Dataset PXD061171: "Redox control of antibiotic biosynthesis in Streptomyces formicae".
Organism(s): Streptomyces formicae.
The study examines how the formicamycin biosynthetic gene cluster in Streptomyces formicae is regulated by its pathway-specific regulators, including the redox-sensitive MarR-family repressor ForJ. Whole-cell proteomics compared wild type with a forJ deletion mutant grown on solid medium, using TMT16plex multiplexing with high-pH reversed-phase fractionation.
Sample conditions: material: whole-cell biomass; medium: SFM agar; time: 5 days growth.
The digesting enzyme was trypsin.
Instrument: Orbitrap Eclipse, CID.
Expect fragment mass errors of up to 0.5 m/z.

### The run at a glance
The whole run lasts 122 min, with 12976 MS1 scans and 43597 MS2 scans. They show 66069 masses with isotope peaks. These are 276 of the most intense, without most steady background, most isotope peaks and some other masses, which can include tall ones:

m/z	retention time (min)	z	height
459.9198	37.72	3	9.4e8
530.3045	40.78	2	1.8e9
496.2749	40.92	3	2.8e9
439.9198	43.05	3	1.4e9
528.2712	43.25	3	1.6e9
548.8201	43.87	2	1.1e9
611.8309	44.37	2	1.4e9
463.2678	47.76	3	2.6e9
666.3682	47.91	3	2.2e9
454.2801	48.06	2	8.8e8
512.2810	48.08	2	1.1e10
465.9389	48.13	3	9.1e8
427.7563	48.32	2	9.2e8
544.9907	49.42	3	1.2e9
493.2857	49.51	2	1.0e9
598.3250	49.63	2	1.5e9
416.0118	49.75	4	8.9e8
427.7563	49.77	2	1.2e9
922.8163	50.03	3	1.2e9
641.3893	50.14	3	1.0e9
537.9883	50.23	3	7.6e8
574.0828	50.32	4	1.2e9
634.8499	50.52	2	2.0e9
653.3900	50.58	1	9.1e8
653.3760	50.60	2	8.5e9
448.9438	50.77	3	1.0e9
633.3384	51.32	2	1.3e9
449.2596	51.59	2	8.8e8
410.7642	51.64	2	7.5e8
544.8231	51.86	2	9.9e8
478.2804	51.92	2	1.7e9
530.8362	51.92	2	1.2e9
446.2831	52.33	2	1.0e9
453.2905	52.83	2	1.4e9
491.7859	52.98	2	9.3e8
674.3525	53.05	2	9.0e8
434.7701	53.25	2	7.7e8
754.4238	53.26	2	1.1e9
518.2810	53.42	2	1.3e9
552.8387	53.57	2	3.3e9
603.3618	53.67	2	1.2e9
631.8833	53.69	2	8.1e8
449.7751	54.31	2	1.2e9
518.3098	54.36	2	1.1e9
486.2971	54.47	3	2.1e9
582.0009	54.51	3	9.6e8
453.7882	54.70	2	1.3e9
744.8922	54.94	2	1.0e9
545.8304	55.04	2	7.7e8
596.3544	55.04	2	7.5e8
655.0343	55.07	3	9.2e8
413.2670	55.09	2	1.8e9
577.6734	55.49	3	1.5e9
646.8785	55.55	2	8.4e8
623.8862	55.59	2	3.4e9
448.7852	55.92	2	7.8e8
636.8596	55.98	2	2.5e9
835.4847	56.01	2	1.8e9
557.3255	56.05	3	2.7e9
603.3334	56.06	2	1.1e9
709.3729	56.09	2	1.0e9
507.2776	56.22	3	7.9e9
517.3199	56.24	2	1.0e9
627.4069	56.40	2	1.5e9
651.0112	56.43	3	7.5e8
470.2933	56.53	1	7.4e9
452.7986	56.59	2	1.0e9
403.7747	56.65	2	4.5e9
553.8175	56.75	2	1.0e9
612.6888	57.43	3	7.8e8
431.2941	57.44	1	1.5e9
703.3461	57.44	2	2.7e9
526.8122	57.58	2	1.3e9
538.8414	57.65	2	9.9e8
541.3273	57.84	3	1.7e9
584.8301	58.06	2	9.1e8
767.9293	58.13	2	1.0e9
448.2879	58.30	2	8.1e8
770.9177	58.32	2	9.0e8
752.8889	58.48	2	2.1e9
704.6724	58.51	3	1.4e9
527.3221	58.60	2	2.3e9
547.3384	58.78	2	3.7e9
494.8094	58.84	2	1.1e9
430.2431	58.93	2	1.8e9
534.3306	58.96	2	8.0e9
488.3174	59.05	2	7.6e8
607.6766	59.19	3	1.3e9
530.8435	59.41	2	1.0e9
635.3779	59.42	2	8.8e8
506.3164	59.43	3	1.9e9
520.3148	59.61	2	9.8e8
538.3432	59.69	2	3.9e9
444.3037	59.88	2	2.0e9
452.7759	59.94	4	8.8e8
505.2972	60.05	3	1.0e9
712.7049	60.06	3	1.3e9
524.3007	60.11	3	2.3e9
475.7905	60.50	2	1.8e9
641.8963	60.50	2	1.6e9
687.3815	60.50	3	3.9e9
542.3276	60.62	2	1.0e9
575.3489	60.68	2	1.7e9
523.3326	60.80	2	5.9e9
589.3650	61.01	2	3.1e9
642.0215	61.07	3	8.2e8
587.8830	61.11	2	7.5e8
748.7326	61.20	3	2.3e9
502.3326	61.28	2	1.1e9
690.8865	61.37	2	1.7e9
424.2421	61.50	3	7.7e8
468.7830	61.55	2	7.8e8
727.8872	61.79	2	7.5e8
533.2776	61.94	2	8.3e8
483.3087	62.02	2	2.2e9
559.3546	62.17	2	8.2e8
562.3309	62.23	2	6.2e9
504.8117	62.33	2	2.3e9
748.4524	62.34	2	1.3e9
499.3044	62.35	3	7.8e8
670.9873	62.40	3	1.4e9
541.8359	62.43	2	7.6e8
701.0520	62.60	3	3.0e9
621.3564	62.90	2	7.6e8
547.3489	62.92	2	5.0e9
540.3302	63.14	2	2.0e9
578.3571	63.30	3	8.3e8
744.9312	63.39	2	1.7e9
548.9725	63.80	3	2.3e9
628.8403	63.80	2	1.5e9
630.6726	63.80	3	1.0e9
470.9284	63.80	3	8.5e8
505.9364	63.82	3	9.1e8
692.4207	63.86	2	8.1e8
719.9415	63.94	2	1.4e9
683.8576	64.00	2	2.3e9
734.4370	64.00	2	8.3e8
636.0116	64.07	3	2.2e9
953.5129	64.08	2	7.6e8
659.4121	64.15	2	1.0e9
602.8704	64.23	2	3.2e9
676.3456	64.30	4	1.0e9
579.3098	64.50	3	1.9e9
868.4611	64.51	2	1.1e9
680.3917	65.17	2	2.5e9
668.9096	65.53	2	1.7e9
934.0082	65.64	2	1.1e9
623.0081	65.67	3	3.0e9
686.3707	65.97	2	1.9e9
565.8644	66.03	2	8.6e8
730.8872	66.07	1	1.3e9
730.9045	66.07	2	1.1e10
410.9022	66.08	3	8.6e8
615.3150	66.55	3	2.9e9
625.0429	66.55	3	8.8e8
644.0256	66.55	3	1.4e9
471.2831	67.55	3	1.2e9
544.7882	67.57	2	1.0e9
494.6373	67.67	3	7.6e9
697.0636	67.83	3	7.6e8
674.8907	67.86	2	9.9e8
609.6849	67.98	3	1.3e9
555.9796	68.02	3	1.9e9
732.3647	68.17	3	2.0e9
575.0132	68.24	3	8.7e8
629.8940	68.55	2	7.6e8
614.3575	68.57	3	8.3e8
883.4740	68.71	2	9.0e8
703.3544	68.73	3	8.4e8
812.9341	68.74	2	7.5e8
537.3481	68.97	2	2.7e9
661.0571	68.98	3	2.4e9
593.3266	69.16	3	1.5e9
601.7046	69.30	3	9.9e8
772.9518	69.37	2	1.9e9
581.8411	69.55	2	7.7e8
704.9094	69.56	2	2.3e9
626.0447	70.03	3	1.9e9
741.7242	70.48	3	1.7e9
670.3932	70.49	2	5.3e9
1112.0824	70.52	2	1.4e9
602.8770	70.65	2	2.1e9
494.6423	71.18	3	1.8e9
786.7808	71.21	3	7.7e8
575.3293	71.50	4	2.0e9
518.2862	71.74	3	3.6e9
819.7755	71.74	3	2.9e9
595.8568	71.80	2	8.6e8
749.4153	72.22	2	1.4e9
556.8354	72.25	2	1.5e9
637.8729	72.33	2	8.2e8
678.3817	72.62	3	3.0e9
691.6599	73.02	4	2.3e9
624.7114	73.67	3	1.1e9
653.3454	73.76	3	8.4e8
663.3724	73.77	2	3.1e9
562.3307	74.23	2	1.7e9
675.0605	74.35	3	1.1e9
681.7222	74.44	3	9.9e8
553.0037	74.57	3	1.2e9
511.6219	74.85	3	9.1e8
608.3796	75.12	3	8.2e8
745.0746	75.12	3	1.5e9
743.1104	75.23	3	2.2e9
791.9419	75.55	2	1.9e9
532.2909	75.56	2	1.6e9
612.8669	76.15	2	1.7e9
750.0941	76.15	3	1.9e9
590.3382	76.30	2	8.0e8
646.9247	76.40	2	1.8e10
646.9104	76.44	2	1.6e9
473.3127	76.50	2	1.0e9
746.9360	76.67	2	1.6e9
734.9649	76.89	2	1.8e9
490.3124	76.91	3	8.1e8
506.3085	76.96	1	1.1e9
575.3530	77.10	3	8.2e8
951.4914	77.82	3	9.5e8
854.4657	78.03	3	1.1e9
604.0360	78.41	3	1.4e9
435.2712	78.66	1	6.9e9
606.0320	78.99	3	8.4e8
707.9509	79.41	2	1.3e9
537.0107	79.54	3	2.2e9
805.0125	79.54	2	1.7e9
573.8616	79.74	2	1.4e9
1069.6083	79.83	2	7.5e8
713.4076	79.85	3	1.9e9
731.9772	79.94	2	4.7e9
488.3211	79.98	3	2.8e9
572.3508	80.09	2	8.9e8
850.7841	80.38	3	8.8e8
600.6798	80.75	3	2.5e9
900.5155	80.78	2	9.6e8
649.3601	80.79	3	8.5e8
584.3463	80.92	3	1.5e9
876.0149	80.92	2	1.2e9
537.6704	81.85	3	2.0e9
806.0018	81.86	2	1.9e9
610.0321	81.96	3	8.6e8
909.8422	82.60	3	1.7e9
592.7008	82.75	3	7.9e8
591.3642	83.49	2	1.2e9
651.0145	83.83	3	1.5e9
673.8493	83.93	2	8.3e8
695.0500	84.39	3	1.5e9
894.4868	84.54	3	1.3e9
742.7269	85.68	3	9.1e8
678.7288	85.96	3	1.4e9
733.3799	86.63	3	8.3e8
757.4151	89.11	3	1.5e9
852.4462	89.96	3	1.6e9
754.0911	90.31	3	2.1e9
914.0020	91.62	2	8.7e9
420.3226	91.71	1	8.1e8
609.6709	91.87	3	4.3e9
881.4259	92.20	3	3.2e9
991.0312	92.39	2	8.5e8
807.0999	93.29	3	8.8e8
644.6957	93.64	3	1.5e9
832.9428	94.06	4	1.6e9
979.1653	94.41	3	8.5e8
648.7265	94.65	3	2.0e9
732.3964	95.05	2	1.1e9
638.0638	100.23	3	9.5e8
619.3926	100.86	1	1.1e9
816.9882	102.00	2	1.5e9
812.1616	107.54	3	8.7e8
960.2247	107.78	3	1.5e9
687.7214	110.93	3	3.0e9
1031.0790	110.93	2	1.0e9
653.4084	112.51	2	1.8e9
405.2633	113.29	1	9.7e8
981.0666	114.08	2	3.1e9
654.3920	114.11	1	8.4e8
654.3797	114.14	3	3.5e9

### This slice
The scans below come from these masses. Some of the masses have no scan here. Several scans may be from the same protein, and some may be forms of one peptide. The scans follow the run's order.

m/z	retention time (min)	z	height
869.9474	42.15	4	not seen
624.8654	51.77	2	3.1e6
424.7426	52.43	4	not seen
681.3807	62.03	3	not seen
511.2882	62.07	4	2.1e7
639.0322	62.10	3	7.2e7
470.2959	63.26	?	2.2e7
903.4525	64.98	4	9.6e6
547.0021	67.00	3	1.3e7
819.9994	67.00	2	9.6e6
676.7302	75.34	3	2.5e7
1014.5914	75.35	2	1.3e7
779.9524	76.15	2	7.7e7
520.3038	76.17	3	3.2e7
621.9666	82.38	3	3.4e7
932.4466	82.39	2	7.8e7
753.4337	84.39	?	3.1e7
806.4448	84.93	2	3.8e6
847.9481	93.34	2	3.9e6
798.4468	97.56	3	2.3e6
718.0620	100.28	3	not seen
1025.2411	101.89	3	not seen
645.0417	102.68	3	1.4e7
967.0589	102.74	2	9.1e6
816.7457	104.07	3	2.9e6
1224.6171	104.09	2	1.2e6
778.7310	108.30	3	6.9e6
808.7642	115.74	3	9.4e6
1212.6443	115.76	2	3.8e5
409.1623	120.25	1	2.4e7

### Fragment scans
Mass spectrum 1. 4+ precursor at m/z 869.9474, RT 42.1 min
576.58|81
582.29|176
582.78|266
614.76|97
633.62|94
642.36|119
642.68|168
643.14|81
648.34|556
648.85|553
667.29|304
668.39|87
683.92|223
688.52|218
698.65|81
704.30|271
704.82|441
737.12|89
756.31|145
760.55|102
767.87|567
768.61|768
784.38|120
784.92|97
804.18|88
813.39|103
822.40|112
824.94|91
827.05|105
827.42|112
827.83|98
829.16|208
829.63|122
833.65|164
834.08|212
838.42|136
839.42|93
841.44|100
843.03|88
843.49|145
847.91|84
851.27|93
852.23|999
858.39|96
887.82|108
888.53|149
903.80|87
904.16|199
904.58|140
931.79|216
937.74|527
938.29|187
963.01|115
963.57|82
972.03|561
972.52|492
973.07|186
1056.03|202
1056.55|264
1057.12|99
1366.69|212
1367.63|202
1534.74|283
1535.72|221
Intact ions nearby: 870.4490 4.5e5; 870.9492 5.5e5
Potential peptides: {"(tmtpro)-K(tmtpro)GGHSAAGTPTGNPTPAPAAETETPSHAQGA": "highly likely"}
From: Putative membrane protein insertion efficiency factor (KY5_4061c, A0A291QBJ9)
Ions assigned: y7 = 667.29; y14 = 1366.69; y14^2 = 683.92; y16 = 1534.74; y16^2 = 767.87; b9^2 = 688.52; b15^2 = 972.03; b15^3 = 648.34; b17^2 = 1056.03; b17^3 = 704.82; b24^3 = 937.74; b15-H2O^2 = 963.01; b10^2 or b18^3 = 737.12; y7+i = 668.39; y14+i = 1367.63; y16+i = 1535.72

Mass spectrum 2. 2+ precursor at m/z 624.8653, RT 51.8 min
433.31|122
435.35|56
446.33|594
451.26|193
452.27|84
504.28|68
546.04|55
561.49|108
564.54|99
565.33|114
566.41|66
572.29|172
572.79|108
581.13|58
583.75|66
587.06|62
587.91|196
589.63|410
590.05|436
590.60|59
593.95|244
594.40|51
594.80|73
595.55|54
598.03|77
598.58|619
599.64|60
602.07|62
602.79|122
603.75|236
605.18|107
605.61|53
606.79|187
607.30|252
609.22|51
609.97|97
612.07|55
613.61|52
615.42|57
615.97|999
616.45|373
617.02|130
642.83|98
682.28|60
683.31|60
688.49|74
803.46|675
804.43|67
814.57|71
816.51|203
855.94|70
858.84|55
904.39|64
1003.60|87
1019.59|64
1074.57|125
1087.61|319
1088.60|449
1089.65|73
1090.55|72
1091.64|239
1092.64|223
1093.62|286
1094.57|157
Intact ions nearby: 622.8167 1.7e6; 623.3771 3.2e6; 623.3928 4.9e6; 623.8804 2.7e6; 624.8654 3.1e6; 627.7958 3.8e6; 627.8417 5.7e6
Potential peptides: {"(tmtpro)-QALADTVAR": "almost certain"}
From: Siderophore biosynthesis non-ribosomal peptide synthetase modules, Bacillibactin synthetase component F (KY5_0657c, A0A291Q2F5)
Ions assigned: y4 = 446.33; y8 = 816.51; b1 = 433.31; b2 = 504.28; b4 = 688.49; b5 = 803.46; b6 = 904.39; b7 = 1003.60; b8 = 1074.57; y6-NH3 = 615.42; prec-H2O^2 = 615.97; b5+i = 804.43

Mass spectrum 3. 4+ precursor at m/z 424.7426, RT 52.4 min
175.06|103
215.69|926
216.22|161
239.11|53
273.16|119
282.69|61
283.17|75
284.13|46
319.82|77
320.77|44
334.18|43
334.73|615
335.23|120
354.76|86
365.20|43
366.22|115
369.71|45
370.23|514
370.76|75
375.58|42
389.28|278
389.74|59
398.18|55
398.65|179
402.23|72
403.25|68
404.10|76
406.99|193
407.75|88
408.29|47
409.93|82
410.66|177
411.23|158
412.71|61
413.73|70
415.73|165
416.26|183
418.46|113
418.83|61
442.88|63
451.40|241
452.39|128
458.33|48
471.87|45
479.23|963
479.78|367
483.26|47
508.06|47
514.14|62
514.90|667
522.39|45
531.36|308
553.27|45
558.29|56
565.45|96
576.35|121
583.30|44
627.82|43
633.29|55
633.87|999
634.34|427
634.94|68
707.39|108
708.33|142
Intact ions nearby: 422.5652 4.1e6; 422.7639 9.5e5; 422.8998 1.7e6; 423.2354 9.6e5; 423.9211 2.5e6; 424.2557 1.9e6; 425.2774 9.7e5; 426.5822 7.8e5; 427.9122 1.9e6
Potential peptides: {"(tmtpro)-LLHAPEADDVRR": "almost certain"}
From: Serine/threonine protein kinase (KY5_6481, A0A291QIF1)
Ions assigned: y1 = 175.06; y3^2 = 215.69; y4^2 = 273.16; y6^2 = 366.22; y8^2 = 479.23; y9^2 = 514.90; y10^2 = 583.30; b1 = 418.46; b2 = 531.36; b3^2 = 334.73; b4^2 = 370.23; b8^2 = 576.35; b9^2 = 633.87

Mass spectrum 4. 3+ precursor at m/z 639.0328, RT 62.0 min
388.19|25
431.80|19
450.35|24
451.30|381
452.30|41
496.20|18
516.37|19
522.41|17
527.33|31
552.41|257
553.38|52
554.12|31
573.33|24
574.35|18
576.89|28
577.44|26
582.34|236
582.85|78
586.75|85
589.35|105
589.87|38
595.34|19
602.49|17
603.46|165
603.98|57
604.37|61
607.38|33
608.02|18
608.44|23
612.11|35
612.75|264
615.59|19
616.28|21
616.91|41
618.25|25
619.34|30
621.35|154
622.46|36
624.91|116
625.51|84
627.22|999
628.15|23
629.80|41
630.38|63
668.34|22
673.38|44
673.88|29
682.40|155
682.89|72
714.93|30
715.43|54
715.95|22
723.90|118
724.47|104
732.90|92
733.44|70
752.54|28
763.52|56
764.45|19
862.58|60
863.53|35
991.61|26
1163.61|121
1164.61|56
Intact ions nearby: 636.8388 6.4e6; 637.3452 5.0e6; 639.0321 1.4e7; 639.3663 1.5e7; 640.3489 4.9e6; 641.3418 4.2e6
Potential peptides: {"IHVVTNVVEGDISTK(tmtpro)": "almost certain"}
From: Large ribosomal subunit protein uL4 (rplD, A0A291QEB1)
Ions assigned: y1 = 451.30; y2 = 552.41; y4 = 752.54; y7^2 = 527.33; y8^2 = 576.89; b7 = 763.52; b8 = 862.58; b9 = 991.61; b11 = 1163.61; b11^2 = 582.34; b13^2 = 682.40; b14^2 = 732.90; y3-H2O = 621.35; b14-H2O^2 = 723.90; y1+i = 452.30; y2+i = 553.38; b7+i = 764.45; b8+i = 863.53; b11+i = 1164.61

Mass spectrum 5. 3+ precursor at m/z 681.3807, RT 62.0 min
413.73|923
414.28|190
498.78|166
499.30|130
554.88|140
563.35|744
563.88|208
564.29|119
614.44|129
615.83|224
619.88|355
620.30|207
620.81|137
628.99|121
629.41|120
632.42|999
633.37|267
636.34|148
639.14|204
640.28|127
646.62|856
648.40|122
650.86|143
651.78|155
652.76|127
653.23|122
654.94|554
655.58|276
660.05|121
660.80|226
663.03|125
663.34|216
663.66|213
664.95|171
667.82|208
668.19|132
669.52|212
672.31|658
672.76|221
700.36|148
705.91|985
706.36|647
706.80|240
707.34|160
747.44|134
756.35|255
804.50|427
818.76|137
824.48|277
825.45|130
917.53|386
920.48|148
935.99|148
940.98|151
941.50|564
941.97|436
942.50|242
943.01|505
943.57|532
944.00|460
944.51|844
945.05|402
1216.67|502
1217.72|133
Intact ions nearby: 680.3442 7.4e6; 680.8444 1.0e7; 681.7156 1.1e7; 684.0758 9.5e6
Potential peptides: {"(tmtpro)-HRLDAVELGDGSLTVR": "highly likely"}
From: Beta-galactosidase (KY5_6360c, A0A291QIJ0)
Ions assigned: y6 = 632.42; y7 = 747.44; y8 = 804.50; y9 = 917.53; y12 = 1216.67; b6^2 = 498.78; b7^2 = 563.35; b8^2 = 619.88; b9^2 = 648.40; b10^2 = 705.91; y6-H2O = 614.44; b4^2 or b8^3 = 413.73; y6+i = 633.37; y12+i = 1217.72

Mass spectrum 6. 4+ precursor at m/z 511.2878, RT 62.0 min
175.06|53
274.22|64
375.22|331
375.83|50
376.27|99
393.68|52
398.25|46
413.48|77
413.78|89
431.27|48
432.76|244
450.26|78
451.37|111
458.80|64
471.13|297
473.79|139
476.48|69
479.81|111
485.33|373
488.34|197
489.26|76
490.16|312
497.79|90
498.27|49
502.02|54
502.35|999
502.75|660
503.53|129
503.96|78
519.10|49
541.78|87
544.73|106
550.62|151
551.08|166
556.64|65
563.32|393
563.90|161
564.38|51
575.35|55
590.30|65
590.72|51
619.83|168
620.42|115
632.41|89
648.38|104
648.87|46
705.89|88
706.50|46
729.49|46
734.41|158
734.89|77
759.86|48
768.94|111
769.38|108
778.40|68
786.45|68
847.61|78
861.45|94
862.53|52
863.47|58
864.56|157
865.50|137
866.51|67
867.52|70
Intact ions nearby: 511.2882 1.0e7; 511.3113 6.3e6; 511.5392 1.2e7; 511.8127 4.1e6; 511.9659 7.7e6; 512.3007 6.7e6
The same neutral mass as scan 5, at another charge and at about the same time. The peaks in common include that scan's b7^2, b8^2, b9^2, b10^2 and y6.
Potential peptides: {"(tmtpro)-HRLDAVELGDGSLTVR": "almost certain"}
From: Beta-galactosidase (KY5_6360c, A0A291QIJ0)
Ions assigned: y1 = 175.06; y2 = 274.22; y3 = 375.22; y4 = 488.34; y5 = 575.35; y6 = 632.41; b7^2 = 563.32; b8^2 = 619.83; b9^2 = 648.38; b9^3 = 432.76; b10^2 = 705.89; b11^2 = 734.41; b11^3 = 490.16; y7-H2O = 729.49; b12-H2O^2 = 768.94; b4^2 or b8^3 = 413.78; b10^3 or y4-NH3 = 471.13; y4+i = 489.26

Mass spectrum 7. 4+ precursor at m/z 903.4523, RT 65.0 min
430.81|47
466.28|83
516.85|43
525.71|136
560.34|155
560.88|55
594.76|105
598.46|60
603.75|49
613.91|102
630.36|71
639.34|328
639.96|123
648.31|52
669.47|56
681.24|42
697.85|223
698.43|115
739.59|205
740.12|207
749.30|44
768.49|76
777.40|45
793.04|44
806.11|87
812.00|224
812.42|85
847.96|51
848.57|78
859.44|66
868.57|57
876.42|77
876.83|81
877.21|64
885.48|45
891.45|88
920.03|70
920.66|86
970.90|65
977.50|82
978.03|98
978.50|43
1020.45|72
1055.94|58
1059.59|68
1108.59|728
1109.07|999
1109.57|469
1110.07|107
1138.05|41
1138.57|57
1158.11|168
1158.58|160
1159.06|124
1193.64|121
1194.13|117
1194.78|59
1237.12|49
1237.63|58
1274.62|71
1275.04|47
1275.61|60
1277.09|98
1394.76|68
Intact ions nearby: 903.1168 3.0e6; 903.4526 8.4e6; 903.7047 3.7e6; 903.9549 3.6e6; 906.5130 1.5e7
Potential peptides: {"(tmtpro)-SNEAATATSSAVPQGPEQLPHGIGSSLPSAQC(cam)R picked at isotope +1": "about even"}
From: Xanthine dehydrogenase, molybdenum binding subunit (KY5_3098c, A0A291Q9C1), if the peptide is right
Ions assigned: y21^2 = 1108.59; y21^3 = 739.59; y22^2 = 1158.11; y23^2 = 1193.64; y24^2 = 1237.12; b5 = 777.40; b12 = 1394.76; b12^2 = 697.85; b23^2 = 1274.62; y18-H2O^3 or b11-H2O^2 = 639.34

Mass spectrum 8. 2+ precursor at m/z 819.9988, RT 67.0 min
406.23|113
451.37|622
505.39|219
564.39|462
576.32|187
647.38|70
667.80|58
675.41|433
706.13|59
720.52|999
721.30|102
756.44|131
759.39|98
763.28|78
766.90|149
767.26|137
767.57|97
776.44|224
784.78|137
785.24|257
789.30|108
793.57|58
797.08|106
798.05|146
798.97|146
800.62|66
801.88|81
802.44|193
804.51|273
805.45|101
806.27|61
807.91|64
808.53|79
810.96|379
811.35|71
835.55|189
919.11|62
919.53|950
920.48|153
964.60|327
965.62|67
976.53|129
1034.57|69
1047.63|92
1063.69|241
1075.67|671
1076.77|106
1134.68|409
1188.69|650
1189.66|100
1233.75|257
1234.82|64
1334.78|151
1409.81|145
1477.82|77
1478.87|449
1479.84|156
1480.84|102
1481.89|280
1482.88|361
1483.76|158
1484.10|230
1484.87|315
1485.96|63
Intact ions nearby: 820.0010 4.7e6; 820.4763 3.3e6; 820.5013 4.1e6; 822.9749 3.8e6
Potential peptides: {"(tmtpro)-TVAVEDGVIK(tmtpro)": "almost certain"}
From: Beta-galactosidase (KY5_6360c, A0A291QIJ0)
Ions assigned: y1 = 451.37; y2 = 564.39; y4 = 720.52; y5 = 835.55; y6 = 964.60; y7 = 1063.69; y8 = 1134.68; y9 = 1233.75; b1 = 406.23; b2 = 505.39; b3 = 576.32; b4 = 675.41; b5 = 804.51; b6 = 919.53; b7 = 976.53; b8 = 1075.67; b9 = 1188.69; a4 = 647.38; a8 = 1047.63; prec-H2O^2 = 810.96; b5+i = 805.45; b6+i = 920.48; y6+i = 965.62; b8+i = 1076.77; b9+i = 1189.66; y9+i = 1234.82

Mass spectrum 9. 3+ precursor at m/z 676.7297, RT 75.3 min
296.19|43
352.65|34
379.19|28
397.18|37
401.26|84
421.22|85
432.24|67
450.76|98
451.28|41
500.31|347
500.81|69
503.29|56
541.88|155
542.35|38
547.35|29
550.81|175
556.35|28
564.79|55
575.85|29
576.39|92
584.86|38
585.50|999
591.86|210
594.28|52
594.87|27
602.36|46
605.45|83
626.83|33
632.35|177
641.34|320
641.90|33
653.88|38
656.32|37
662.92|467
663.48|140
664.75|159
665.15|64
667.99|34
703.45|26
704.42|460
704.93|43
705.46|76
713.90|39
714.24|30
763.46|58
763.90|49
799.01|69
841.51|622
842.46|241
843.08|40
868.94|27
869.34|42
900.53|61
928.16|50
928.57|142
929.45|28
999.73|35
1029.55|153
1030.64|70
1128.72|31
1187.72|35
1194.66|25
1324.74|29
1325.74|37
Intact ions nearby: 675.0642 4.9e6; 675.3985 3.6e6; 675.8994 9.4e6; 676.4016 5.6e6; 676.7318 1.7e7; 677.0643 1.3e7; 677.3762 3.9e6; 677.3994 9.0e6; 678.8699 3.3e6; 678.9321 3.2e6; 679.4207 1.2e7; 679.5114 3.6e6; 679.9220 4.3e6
Potential peptides: {"(tmtpro)-AASAVPVVTSPAAVASAVR": "almost certain"}
From: Xanthine dehydrogenase, molybdenum binding subunit (KY5_3098c, A0A291Q9C1)
Ions assigned: y4 = 432.24; y5 = 503.29; y6 = 602.36; y9 = 841.51; y9^2 = 421.22; y10 = 928.57; y11 = 1029.55; y12 = 1128.72; y12^2 = 564.79; y14 = 1324.74; y14^2 = 662.92; b4 = 605.45; b5 = 704.42; b6^2 = 401.26; b7 = 900.53; b7^2 = 450.76; b8 = 999.73; b8^2 = 500.31; b9^2 = 550.81; b10 = 1187.72; b13^2 = 713.90; b14^2 = 763.46; b15^2 = 799.01; b9-H2O^2 = 541.88; b10-H2O^2 = 585.50; b13-H2O^2 = 704.93; y10+i = 929.45; y11+i = 1030.64

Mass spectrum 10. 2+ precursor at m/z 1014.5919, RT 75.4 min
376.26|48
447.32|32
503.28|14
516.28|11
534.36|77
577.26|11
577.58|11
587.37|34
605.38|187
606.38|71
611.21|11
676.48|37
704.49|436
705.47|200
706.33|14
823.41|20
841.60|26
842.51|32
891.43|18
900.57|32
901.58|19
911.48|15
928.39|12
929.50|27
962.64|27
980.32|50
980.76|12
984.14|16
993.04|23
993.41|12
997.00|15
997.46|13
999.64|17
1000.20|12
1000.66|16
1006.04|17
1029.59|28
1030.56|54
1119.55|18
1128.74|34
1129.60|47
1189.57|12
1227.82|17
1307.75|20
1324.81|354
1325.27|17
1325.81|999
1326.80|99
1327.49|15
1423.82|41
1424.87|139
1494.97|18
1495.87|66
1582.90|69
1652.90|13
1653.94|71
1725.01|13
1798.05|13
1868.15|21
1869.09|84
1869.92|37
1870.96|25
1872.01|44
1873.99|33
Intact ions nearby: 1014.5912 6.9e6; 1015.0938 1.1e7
The same neutral mass as scan 9, at another charge and at about the same time. Recurring here: scan 9's b5, b7, b8, y5, y9, y11, y12 and y14.
Potential peptides: {"(tmtpro)-AASAVPVVTSPAAVASAVR": "almost certain"}
From: Xanthine dehydrogenase, molybdenum binding subunit (KY5_3098c, A0A291Q9C1)
Ions assigned: y5 = 503.28; y9 = 841.60; y11 = 1029.59; y12 = 1128.74; y14 = 1324.81; y15 = 1423.82; b1 = 376.26; b2 = 447.32; b3 = 534.36; b4 = 605.38; b5 = 704.49; b7 = 900.57; b8 = 999.64; y9-H2O = 823.41; y14-NH3 = 1307.75; b4-H2O = 587.37; a5 = 676.48; b4+i = 606.38; b5+i = 705.47; b7+i = 901.58

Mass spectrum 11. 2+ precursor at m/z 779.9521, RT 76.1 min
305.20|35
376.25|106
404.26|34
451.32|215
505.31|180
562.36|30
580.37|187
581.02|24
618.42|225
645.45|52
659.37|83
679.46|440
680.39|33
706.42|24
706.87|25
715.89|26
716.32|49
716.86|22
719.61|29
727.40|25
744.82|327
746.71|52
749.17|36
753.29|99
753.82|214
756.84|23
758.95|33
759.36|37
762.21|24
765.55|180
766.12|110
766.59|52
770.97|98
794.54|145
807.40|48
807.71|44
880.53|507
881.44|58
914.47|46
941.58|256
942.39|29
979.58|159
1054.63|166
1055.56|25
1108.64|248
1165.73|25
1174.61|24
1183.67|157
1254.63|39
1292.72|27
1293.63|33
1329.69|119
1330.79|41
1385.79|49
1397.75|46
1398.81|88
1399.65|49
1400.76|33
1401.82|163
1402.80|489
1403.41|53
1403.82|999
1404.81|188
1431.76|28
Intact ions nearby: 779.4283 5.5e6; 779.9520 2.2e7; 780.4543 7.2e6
Potential peptides: {"(tmtpro)-AEIFDVEK(tmtpro)": "almost certain"}
From: Large ribosomal subunit protein uL4 (rplD, A0A291QEB1)
Ions assigned: y1 = 451.32; y2 = 580.37; y3 = 679.46; y4 = 794.54; y5 = 941.58; y6 = 1054.63; y7 = 1183.67; b1 = 376.25; b2 = 505.31; b3 = 618.42; b4 = 765.55; b5 = 880.53; b6 = 979.58; b7 = 1108.64; y2-H2O = 562.36; y7-H2O = 1165.73; prec-H2O^2 = 770.97; y3+i = 680.39; b5+i = 881.44; y5+i = 942.39; y6+i = 1055.56

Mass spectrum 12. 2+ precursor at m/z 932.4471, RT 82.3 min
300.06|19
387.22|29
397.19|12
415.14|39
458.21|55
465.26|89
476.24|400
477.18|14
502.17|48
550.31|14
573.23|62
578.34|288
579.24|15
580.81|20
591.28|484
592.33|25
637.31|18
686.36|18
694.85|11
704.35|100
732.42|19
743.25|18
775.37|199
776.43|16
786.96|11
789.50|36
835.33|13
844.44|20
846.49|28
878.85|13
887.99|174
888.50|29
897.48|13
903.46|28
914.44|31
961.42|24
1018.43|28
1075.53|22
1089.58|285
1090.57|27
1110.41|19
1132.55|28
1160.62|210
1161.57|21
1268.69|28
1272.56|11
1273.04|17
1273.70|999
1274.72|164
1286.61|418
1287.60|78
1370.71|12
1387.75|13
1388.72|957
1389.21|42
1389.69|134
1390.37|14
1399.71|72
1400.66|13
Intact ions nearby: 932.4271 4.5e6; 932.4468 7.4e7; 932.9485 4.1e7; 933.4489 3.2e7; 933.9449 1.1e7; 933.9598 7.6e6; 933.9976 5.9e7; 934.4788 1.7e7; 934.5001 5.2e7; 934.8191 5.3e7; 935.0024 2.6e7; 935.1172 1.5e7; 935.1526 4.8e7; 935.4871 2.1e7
Potential peptides: {"(tmtpro)-C(cam)LPGGGGWALDPSDSA": "almost certain"}
From: Secreted protein (KY5_0504c, A0A291Q1Q1)
Ions assigned: y5 = 476.24; y6 = 591.28; y7 = 704.35; y8 = 775.37; y9 = 961.42; y10 = 1018.43; y11 = 1075.53; y12 = 1132.55; y14 = 1286.61; y15 = 1399.71; b1 = 465.26; b2 = 578.34; b5 = 789.50; b6 = 846.49; b7 = 903.46; b8 = 1089.58; b9 = 1160.62; b10 = 1273.70; b11 = 1388.72; y5-H2O = 458.21; y6-H2O = 573.23; y14-H2O = 1268.69; b11-H2O = 1370.71; y5+i = 477.18; b2+i = 579.24; y6+i = 592.33; y8+i = 776.43; b8+i = 1090.57; b9+i = 1161.57; b10+i = 1274.72; y14+i = 1287.60; y15+i = 1400.66

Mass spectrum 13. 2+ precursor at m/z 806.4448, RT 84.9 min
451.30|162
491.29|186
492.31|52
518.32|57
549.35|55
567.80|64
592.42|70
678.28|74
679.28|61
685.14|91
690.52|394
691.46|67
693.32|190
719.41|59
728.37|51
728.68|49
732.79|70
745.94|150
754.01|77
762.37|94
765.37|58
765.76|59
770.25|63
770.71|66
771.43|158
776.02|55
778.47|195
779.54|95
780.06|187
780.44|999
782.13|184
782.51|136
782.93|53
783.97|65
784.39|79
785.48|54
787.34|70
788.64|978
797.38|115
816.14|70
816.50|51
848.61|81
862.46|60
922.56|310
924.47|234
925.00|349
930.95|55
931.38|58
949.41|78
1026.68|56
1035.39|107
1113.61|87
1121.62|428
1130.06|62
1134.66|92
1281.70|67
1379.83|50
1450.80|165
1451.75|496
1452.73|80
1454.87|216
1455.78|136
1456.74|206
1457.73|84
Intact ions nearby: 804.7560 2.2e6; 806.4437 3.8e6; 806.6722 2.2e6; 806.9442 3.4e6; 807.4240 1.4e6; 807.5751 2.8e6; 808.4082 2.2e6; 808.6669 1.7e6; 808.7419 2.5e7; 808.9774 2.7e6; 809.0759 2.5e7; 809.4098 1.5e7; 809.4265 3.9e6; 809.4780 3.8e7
Potential peptides: {"(tmtpro)-WTASGDLVFVGR": "almost certain"}
From: Siderophore biosynthesis non-ribosomal peptide synthetase modules, Bacillibactin synthetase component F (KY5_0657c, A0A291Q2F5)
Ions assigned: y6 = 690.52; y8 = 862.46; y9 = 949.41; y11 = 1121.62; b1 = 491.29; b2 = 592.42; b6 = 922.56; b7 = 1035.39; b8 = 1134.66; b9 = 1281.70; y7-H2O = 787.34; y9-H2O = 931.38; prec-H2O^2 = 797.38; b1+i = 492.31; y6+i = 691.46

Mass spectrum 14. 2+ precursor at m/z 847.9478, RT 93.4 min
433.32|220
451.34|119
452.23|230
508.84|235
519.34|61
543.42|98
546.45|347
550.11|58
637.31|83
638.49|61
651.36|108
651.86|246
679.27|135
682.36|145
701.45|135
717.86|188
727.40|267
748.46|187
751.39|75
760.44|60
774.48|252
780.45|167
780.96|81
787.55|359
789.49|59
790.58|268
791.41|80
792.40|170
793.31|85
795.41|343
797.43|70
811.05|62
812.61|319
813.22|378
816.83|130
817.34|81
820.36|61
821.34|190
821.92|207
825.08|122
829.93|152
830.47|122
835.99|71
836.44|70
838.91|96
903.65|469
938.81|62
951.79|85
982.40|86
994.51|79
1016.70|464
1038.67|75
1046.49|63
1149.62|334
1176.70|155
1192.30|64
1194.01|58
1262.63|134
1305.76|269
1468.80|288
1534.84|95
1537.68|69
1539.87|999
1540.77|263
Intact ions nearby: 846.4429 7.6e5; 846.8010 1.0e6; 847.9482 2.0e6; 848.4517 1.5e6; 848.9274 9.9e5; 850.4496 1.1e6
Potential peptides: {"(tmtpro)-QLPFILC(cam)EYAH": "almost certain"}
From: Beta-galactosidase (KY5_6360c, A0A291QIJ0)
Ions assigned: y4 = 519.34; y5 = 679.27; y6 = 792.40; y9 = 1149.62; y10 = 1262.63; b1 = 433.32; b2 = 546.45; b4 = 790.58; b5 = 903.65; b6 = 1016.70; b7 = 1176.70; b8 = 1305.76; b9 = 1468.80; b10 = 1539.87; prec-H2O^2 = 838.91; b4+i = 791.41; y6+i = 793.31; b10+i = 1540.77

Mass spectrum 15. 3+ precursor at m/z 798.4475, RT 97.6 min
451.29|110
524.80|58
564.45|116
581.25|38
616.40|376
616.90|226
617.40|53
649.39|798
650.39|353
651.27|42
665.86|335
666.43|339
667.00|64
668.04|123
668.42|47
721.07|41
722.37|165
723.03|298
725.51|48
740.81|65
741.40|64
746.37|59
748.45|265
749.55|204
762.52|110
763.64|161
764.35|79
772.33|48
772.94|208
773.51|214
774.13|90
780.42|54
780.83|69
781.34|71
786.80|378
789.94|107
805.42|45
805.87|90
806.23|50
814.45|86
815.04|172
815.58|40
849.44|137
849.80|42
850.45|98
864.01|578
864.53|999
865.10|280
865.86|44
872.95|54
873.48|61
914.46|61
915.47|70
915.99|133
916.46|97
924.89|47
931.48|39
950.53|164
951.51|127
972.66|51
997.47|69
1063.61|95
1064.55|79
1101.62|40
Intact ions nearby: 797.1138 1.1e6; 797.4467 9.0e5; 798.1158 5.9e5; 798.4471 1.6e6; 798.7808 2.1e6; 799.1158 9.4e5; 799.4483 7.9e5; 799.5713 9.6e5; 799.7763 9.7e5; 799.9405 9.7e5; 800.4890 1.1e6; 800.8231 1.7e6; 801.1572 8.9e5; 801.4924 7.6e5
Potential peptides: {"(tmtpro)-TLSPDLTQAVLTTVPETFR": "highly likely"}
From: Siderophore biosynthesis non-ribosomal peptide synthetase modules, Bacillibactin synthetase component F (KY5_0657c, A0A291Q2F5)
Ions assigned: y5 = 649.39; y6 = 748.45; y7 = 849.44; y8 = 950.53; y9 = 1063.61; b6 = 931.48; b9^2 = 616.40; b10^2 = 665.86; b11^2 = 722.37; b12^2 = 772.94; b13-H2O^2 = 814.45; b14-H2O^2 = 864.01; y5+i = 650.39; y8+i = 951.51; y9+i = 1064.55

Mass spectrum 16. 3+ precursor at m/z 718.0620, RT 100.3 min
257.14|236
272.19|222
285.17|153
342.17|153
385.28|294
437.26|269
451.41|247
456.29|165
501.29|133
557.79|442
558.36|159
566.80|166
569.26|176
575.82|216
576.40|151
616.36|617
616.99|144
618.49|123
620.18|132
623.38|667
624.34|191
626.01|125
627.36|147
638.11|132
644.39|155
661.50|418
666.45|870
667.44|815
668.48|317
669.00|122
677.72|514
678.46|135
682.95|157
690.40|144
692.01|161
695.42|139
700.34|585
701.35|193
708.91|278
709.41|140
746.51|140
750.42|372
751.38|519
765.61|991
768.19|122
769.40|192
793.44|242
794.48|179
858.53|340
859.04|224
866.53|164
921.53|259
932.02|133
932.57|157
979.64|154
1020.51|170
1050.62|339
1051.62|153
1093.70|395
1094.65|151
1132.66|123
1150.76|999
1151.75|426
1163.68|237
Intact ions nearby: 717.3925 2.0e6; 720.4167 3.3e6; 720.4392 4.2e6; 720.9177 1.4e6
Potential peptides: {"(tmtpro)-LSLQEGSLVQAVWFDR": "highly likely"}
From: Siderophore biosynthesis non-ribosomal peptide synthetase modules, Bacillibactin synthetase component F (KY5_0657c, A0A291Q2F5)
Ions assigned: y3 = 437.26; y4 = 623.38; y6 = 793.44; y7 = 921.53; y8 = 1020.51; y13^2 = 768.19; b3 = 618.49; b4 = 746.51; b6 = 932.57; b8 = 1132.66; b8^2 = 566.80; b9^2 = 616.36; b12^2 = 765.61; b13^2 = 858.53; b14^2 = 932.02; y2-H2O = 272.19; b8-H2O^2 = 557.79; y4+i = 624.34

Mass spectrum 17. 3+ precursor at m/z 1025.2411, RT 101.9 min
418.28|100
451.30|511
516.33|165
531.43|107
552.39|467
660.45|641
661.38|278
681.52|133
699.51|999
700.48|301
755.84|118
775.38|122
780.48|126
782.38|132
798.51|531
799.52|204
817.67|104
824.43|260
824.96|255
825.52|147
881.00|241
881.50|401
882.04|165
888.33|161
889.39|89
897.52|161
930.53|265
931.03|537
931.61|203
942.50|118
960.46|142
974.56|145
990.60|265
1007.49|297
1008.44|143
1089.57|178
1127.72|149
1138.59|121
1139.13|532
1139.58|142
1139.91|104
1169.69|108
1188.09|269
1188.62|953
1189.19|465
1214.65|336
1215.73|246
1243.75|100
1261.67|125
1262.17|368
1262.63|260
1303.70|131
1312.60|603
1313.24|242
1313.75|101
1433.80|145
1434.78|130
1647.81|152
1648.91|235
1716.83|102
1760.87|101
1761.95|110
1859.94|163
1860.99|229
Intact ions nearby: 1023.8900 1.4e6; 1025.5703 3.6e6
Potential peptides: {"(tmtpro)-ILEPGQLNTYDVLVSDDVVFTK(tmtpro)": "almost certain"}
From: Large ribosomal subunit protein uL4 (rplD, A0A291QEB1)
Ions assigned: y1 = 451.30; y2 = 552.39; y3 = 699.51; y4 = 798.51; y5 = 897.52; y7 = 1127.72; y8 = 1214.65; y9 = 1313.75; b1 = 418.28; b2 = 531.43; b3 = 660.45; b6 = 942.50; b8 = 1169.69; b10 = 1433.80; b11^2 = 775.38; b12 = 1647.81; b12^2 = 824.43; b13 = 1760.87; b13^2 = 881.00; b14 = 1859.94; b14^2 = 930.53; b18^2 = 1138.59; b19^2 = 1188.62; b20^2 = 1262.17; b21^2 = 1312.60; y3-H2O = 681.52; y4-H2O = 780.48; b3+i = 661.38; y3+i = 700.48; y4+i = 799.52; y8+i = 1215.73; b10+i = 1434.78; b13+i = 1761.95; b14+i = 1860.99

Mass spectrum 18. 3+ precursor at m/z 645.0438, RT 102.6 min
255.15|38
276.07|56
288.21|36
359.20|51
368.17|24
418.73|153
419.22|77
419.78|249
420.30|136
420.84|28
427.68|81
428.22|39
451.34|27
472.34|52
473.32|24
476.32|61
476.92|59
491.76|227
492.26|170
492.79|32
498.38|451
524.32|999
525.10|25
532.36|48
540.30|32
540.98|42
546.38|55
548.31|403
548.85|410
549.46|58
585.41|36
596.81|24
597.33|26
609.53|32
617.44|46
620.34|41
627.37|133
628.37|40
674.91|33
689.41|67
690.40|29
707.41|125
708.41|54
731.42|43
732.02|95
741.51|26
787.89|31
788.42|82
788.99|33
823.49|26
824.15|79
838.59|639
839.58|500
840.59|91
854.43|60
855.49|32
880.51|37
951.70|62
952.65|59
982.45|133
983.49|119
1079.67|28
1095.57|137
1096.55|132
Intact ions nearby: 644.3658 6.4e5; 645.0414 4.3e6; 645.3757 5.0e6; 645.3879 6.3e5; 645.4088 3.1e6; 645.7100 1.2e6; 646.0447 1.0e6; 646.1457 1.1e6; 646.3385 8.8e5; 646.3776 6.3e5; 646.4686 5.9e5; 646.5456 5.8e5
Potential peptides: {"(tmtpro)-EDASFQLPVGLLALR": "almost certain"}
From: Xanthine dehydrogenase, molybdenum binding subunit (KY5_3098c, A0A291Q9C1)
Ions assigned: y2 = 288.21; y3 = 359.20; y4 = 472.34; y5 = 585.41; y7 = 741.51; y8 = 838.59; y8^2 = 419.78; y9 = 951.70; y9^2 = 476.32; y10 = 1079.67; b3 = 620.34; b4 = 707.41; b5 = 854.43; b5^2 = 427.68; b6 = 982.45; b6^2 = 491.76; b7 = 1095.57; b7^2 = 548.31; b8^2 = 596.81; b10^2 = 674.91; b11^2 = 731.42; b12^2 = 788.42; b13^2 = 823.49; b4-H2O = 689.41; b4-H2O+i = 690.40; b4+i = 708.41; b5+i = 855.49

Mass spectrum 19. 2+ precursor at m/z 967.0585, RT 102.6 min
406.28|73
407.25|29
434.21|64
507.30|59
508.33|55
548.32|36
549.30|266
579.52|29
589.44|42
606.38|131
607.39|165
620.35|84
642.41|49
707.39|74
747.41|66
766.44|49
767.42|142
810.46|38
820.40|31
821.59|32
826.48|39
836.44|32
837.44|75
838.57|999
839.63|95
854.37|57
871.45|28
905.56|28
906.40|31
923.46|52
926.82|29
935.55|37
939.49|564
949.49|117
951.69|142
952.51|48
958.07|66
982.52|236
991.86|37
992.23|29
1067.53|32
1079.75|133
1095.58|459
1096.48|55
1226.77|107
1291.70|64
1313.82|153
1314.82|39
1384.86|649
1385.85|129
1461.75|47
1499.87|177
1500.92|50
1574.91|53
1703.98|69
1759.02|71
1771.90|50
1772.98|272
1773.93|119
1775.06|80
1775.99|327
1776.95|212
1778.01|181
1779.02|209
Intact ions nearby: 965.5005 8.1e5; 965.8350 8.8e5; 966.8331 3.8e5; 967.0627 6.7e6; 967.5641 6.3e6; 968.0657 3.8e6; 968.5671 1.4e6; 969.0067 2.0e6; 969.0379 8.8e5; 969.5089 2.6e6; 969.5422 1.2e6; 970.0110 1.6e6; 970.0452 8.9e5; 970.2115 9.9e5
Same neutral mass as scan 18, in a different charge state and at about the same time. Shared peaks include scan 18's b3, b4, b5, b6, b7, y8, y9 and y10.
Potential peptides: {"(tmtpro)-EDASFQLPVGLLALR": "almost certain"}
From: Xanthine dehydrogenase, molybdenum binding subunit (KY5_3098c, A0A291Q9C1)
Ions assigned: y6 = 642.41; y8 = 838.57; y9 = 951.69; y10 = 1079.75; y11 = 1226.77; y12 = 1313.82; y13 = 1384.86; y14 = 1499.87; b1 = 434.21; b2 = 549.30; b3 = 620.35; b4 = 707.39; b5 = 854.37; b6 = 982.52; b7 = 1095.58; b9 = 1291.70; b11 = 1461.75; b12 = 1574.91; b14 = 1759.02; y8-NH3 = 821.59; b5-H2O = 836.44; b5-NH3 = 837.44; a1 = 406.28; a5 = 826.48; a7 = 1067.53; prec-H2O^2 = 958.07; y8+i = 839.63; y9+i = 952.51; b7+i = 1096.48; y12+i = 1314.82; y13+i = 1385.85; y14+i = 1500.92

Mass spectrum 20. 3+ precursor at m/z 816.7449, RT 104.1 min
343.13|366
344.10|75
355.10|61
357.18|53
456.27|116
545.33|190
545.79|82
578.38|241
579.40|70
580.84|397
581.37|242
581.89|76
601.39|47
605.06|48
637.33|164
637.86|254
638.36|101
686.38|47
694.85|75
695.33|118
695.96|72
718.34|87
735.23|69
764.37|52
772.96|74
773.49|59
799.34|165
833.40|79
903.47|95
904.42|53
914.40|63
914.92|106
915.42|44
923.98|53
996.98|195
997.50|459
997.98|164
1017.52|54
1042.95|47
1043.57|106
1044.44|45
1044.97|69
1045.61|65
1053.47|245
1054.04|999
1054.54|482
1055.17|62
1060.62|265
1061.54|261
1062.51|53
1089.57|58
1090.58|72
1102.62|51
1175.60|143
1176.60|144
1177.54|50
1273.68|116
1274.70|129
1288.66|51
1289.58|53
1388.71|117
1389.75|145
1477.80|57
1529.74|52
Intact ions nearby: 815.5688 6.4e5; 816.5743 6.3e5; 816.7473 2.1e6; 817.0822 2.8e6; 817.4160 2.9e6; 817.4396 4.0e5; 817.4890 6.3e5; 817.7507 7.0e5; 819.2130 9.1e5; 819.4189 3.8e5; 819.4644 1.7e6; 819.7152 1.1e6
Relative to scan 12, the neutral mass is about 584.33 Da heavier. The peaks in common include that scan's b2, b7, b8, b10 and b11. Shifted by that mass: scan 12's y5 to 1060.62 (y11 here), y6 to 1175.60 (y12 here), y7 to 1288.66 (y13 here).
Potential peptides: {"(tmtpro)-C(cam)LPGGGGWALDPSDSAFLPLGG": "highly likely"}
From: Secreted protein (KY5_0504c, A0A291Q1Q1)
Ions assigned: y4 = 343.13; y5 = 456.27; y11 = 1060.62; y12 = 1175.60; y13 = 1288.66; b2 = 578.38; b7 = 903.47; b8 = 1089.57; b8^2 = 545.33; b9^2 = 580.84; b10 = 1273.68; b10^2 = 637.33; b11 = 1388.71; b11^2 = 695.33; b17^2 = 996.98; b18^2 = 1053.47; y15-H2O^2 = 764.37; b16-H2O^2 = 914.40; b2+i = 579.40; b7+i = 904.42

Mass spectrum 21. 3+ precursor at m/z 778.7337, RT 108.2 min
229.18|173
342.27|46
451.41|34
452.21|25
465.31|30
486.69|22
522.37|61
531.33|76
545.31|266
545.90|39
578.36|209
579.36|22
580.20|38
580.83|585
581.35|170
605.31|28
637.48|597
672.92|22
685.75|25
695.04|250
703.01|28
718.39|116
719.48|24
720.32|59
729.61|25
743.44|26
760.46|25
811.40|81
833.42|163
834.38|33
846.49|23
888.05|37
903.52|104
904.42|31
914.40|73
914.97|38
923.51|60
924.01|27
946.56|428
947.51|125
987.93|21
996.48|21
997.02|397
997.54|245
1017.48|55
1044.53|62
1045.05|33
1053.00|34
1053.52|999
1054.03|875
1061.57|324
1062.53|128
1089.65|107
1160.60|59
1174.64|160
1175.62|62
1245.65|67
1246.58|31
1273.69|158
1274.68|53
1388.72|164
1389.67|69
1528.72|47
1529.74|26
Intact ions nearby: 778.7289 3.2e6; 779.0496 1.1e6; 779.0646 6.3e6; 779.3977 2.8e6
Against scan 20, the neutral mass is about 114.03 Da lighter. The peaks in common include that scan's b8^2, b9^2, b10, b10^2, b11, b11^2, b17^2 and b18^2. Shifted by that mass: that scan's y4 to 229.18 (y2 here), y5 to 342.27 (y3 here), y11 to 946.56 (y9 here), y12 to 1061.57 (y10 here), y13 to 1174.64 (y11 here).
Potential peptides: {"(tmtpro)-C(cam)LPGGGGWALDPSDSAFLPL": "almost certain"}
From: Secreted protein (KY5_0504c, A0A291Q1Q1)
Ions assigned: y2 = 229.18; y3 = 342.27; y9 = 946.56; y10 = 1061.57; y11 = 1174.64; y12 = 1245.65; b1 = 465.31; b2 = 578.36; b6 = 846.49; b7 = 903.52; b8 = 1089.65; b8^2 = 545.31; b9 = 1160.60; b9^2 = 580.83; b10 = 1273.69; b10^2 = 637.48; b11 = 1388.72; b11^2 = 695.04; b12^2 = 743.44; b15^2 = 888.05; b16^2 = 923.51; b17^2 = 997.02; b18^2 = 1053.52; b2+i = 579.36; b7+i = 904.42; y9+i = 947.51; y10+i = 1062.53; y11+i = 1175.62; y12+i = 1246.58; b10+i = 1274.68; b11+i = 1389.67

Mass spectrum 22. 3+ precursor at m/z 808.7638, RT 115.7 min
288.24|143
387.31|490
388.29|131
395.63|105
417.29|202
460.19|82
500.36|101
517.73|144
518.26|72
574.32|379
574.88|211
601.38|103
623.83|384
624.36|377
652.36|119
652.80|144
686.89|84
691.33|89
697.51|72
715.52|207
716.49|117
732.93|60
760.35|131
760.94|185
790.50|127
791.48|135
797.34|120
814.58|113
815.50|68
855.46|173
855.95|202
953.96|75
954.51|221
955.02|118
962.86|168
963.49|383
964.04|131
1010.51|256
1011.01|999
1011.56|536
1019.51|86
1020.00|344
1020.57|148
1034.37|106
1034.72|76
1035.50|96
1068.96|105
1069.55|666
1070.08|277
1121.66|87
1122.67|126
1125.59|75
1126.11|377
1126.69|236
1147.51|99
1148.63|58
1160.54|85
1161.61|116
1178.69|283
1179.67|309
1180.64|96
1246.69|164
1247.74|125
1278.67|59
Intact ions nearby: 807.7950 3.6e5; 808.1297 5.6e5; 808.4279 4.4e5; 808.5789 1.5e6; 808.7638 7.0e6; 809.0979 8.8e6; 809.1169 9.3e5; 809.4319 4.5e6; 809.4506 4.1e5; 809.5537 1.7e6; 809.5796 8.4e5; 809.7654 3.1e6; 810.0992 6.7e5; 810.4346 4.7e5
Potential peptides: {"(tmtpro)-ADEAVEDLVGC(cam)FVNTLVLR": "almost certain"}
From: Siderophore biosynthesis non-ribosomal peptide synthetase modules, Bacillibactin synthetase component F (KY5_0657c, A0A291Q2F5)
Ions assigned: y2 = 288.24; y3 = 387.31; y4 = 500.36; y5 = 601.38; y6 = 715.52; y7 = 814.58; y9 = 1121.66; y10 = 1178.69; b4 = 691.33; b5 = 790.50; b7 = 1034.37; b8 = 1147.51; b8^2 = 574.32; b9 = 1246.69; b9^2 = 623.83; b10^2 = 652.80; b13^2 = 855.46; b15^2 = 962.86; b16^2 = 1020.00; b17^2 = 1068.96; b18^2 = 1125.59; y6-H2O = 697.51; b15-H2O^2 = 953.96; b16-H2O^2 = 1010.51; y3+i = 388.29; y6+i = 716.49; y7+i = 815.50; b8+i = 1148.63; b9+i = 1247.74

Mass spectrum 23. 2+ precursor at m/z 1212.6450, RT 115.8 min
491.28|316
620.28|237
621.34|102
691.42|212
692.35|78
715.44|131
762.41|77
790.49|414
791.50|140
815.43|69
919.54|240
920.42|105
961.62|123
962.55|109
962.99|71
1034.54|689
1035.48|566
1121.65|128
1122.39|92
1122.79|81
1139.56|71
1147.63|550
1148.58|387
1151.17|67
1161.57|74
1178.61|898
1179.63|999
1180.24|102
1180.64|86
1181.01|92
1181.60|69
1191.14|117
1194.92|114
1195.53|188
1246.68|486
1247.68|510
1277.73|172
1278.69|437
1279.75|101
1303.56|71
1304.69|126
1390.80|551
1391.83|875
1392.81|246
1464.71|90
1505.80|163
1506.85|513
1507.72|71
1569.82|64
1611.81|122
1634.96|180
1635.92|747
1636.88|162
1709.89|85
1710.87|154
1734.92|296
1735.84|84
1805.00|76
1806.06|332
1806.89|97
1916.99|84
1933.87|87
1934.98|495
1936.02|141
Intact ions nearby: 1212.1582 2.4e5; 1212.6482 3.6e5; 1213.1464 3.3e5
The same neutral mass as scan 22, at another charge and at about the same time. Recurring here: that scan's b4, b5, b7, b8, b9, y6, y9 and y10.
Potential peptides: {"(tmtpro)-ADEAVEDLVGC(cam)FVNTLVLR": "almost certain"}
From: Siderophore biosynthesis non-ribosomal peptide synthetase modules, Bacillibactin synthetase component F (KY5_0657c, A0A291Q2F5)
Ions assigned: y6 = 715.44; y8 = 961.62; y9 = 1121.65; y10 = 1178.61; y11 = 1277.73; y12 = 1390.80; y13 = 1505.80; y14 = 1634.96; y16 = 1805.00; b2 = 491.28; b3 = 620.28; b4 = 691.42; b5 = 790.49; b6 = 919.54; b7 = 1034.54; b8 = 1147.63; b9 = 1246.68; b10 = 1303.56; b13 = 1709.89; y10-NH3 = 1161.57; y17-NH3 = 1916.99; a5 = 762.41; b3+i = 621.34; b4+i = 692.35; b5+i = 791.50; b6+i = 920.42; b7+i = 1035.48; b8+i = 1148.58

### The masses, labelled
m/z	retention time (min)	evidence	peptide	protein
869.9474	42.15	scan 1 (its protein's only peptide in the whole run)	(tmtpro)-K(tmtpro)GGHSAAGTPTGNPTPAPAAETETPSHAQGA	Putative membrane protein insertion efficiency factor (A0A291QBJ9) (rests on one peptide)
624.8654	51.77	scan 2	(tmtpro)-QALADTVAR	Siderophore biosynthesis non-ribosomal peptide synthetase modules, Bacillibactin synthetase component F (A0A291Q2F5)
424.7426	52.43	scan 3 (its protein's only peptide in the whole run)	(tmtpro)-LLHAPEADDVRR	Serine/threonine protein kinase (A0A291QIF1) (rests on one peptide)
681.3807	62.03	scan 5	(tmtpro)-HRLDAVELGDGSLTVR	Beta-galactosidase (A0A291QIJ0)
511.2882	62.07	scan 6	(tmtpro)-HRLDAVELGDGSLTVR	Beta-galactosidase (A0A291QIJ0)
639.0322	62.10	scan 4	IHVVTNVVEGDISTK(tmtpro)	rplD
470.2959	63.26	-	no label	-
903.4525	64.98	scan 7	(tmtpro)-SNEAATATSSAVPQGPEQLPHGIGSSLPSAQC(cam)R picked at isotope +1 (uncertain)	Xanthine dehydrogenase, molybdenum binding subunit (A0A291Q9C1), if the peptide is right
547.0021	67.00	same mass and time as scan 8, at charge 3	(tmtpro)-TVAVEDGVIK(tmtpro)	Beta-galactosidase (A0A291QIJ0)
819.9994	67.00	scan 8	(tmtpro)-TVAVEDGVIK(tmtpro)	Beta-galactosidase (A0A291QIJ0)
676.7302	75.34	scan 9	(tmtpro)-AASAVPVVTSPAAVASAVR	Xanthine dehydrogenase, molybdenum binding subunit (A0A291Q9C1)
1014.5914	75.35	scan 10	(tmtpro)-AASAVPVVTSPAAVASAVR	Xanthine dehydrogenase, molybdenum binding subunit (A0A291Q9C1)
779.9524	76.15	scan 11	(tmtpro)-AEIFDVEK(tmtpro)	rplD
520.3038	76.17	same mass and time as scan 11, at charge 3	(tmtpro)-AEIFDVEK(tmtpro)	rplD
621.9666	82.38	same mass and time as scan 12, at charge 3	(tmtpro)-C(cam)LPGGGGWALDPSDSA	Secreted protein (A0A291Q1Q1)
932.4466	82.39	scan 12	(tmtpro)-C(cam)LPGGGGWALDPSDSA	Secreted protein (A0A291Q1Q1)
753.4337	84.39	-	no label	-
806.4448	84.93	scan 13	(tmtpro)-WTASGDLVFVGR	Siderophore biosynthesis non-ribosomal peptide synthetase modules, Bacillibactin synthetase component F (A0A291Q2F5)
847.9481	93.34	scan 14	(tmtpro)-QLPFILC(cam)EYAH	Beta-galactosidase (A0A291QIJ0)
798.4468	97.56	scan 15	(tmtpro)-TLSPDLTQAVLTTVPETFR	Siderophore biosynthesis non-ribosomal peptide synthetase modules, Bacillibactin synthetase component F (A0A291Q2F5)
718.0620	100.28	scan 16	(tmtpro)-LSLQEGSLVQAVWFDR	Siderophore biosynthesis non-ribosomal peptide synthetase modules, Bacillibactin synthetase component F (A0A291Q2F5)
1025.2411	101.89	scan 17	(tmtpro)-ILEPGQLNTYDVLVSDDVVFTK(tmtpro)	rplD
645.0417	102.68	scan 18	(tmtpro)-EDASFQLPVGLLALR	Xanthine dehydrogenase, molybdenum binding subunit (A0A291Q9C1)
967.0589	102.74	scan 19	(tmtpro)-EDASFQLPVGLLALR	Xanthine dehydrogenase, molybdenum binding subunit (A0A291Q9C1)
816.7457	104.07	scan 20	(tmtpro)-C(cam)LPGGGGWALDPSDSAFLPLGG	Secreted protein (A0A291Q1Q1)
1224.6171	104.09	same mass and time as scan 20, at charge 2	(tmtpro)-C(cam)LPGGGGWALDPSDSAFLPLGG	Secreted protein (A0A291Q1Q1)
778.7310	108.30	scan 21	(tmtpro)-C(cam)LPGGGGWALDPSDSAFLPL	Secreted protein (A0A291Q1Q1)
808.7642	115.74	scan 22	(tmtpro)-ADEAVEDLVGC(cam)FVNTLVLR	Siderophore biosynthesis non-ribosomal peptide synthetase modules, Bacillibactin synthetase component F (A0A291Q2F5)
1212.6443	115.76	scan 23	(tmtpro)-ADEAVEDLVGC(cam)FVNTLVLR	Siderophore biosynthesis non-ribosomal peptide synthetase modules, Bacillibactin synthetase component F (A0A291Q2F5)
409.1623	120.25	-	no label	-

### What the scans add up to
- Scans 2, 13, 15, 16, 22 and 23: 5 peptides of Siderophore biosynthesis non-ribosomal peptide synthetase modules, Bacillibactin synthetase component F (KY5_0657c, A0A291Q2F5). These scans cover residues 814-825, 2397-2415, 3221-3229, 5421-5436 and 5542-5560 of its 5805 residues.
- Scans 4, 11 and 17: 3 peptides of Large ribosomal subunit protein uL4 (rplD, A0A291QEB1). These scans cover residues 21-28, 124-138 and 176-197 of its 217 residues.
- Scans 5, 6, 8 and 14: 3 peptides of Beta-galactosidase (KY5_6360c, A0A291QIJ0). These scans cover residues 288-297, 482-492 and 755-770 of its 958 residues.
- Scans 9, 10, 18 and 19: 2 peptides of Xanthine dehydrogenase, molybdenum binding subunit (KY5_3098c, A0A291Q9C1). These scans cover residues 254-268 and 728-746 of its 769 residues. Scan 7 may belong here too.
- Scans 12, 20 and 21: 3 peptides of Secreted protein (KY5_0504c, A0A291Q1Q1). These scans cover residues 217-238 of its 238 residues.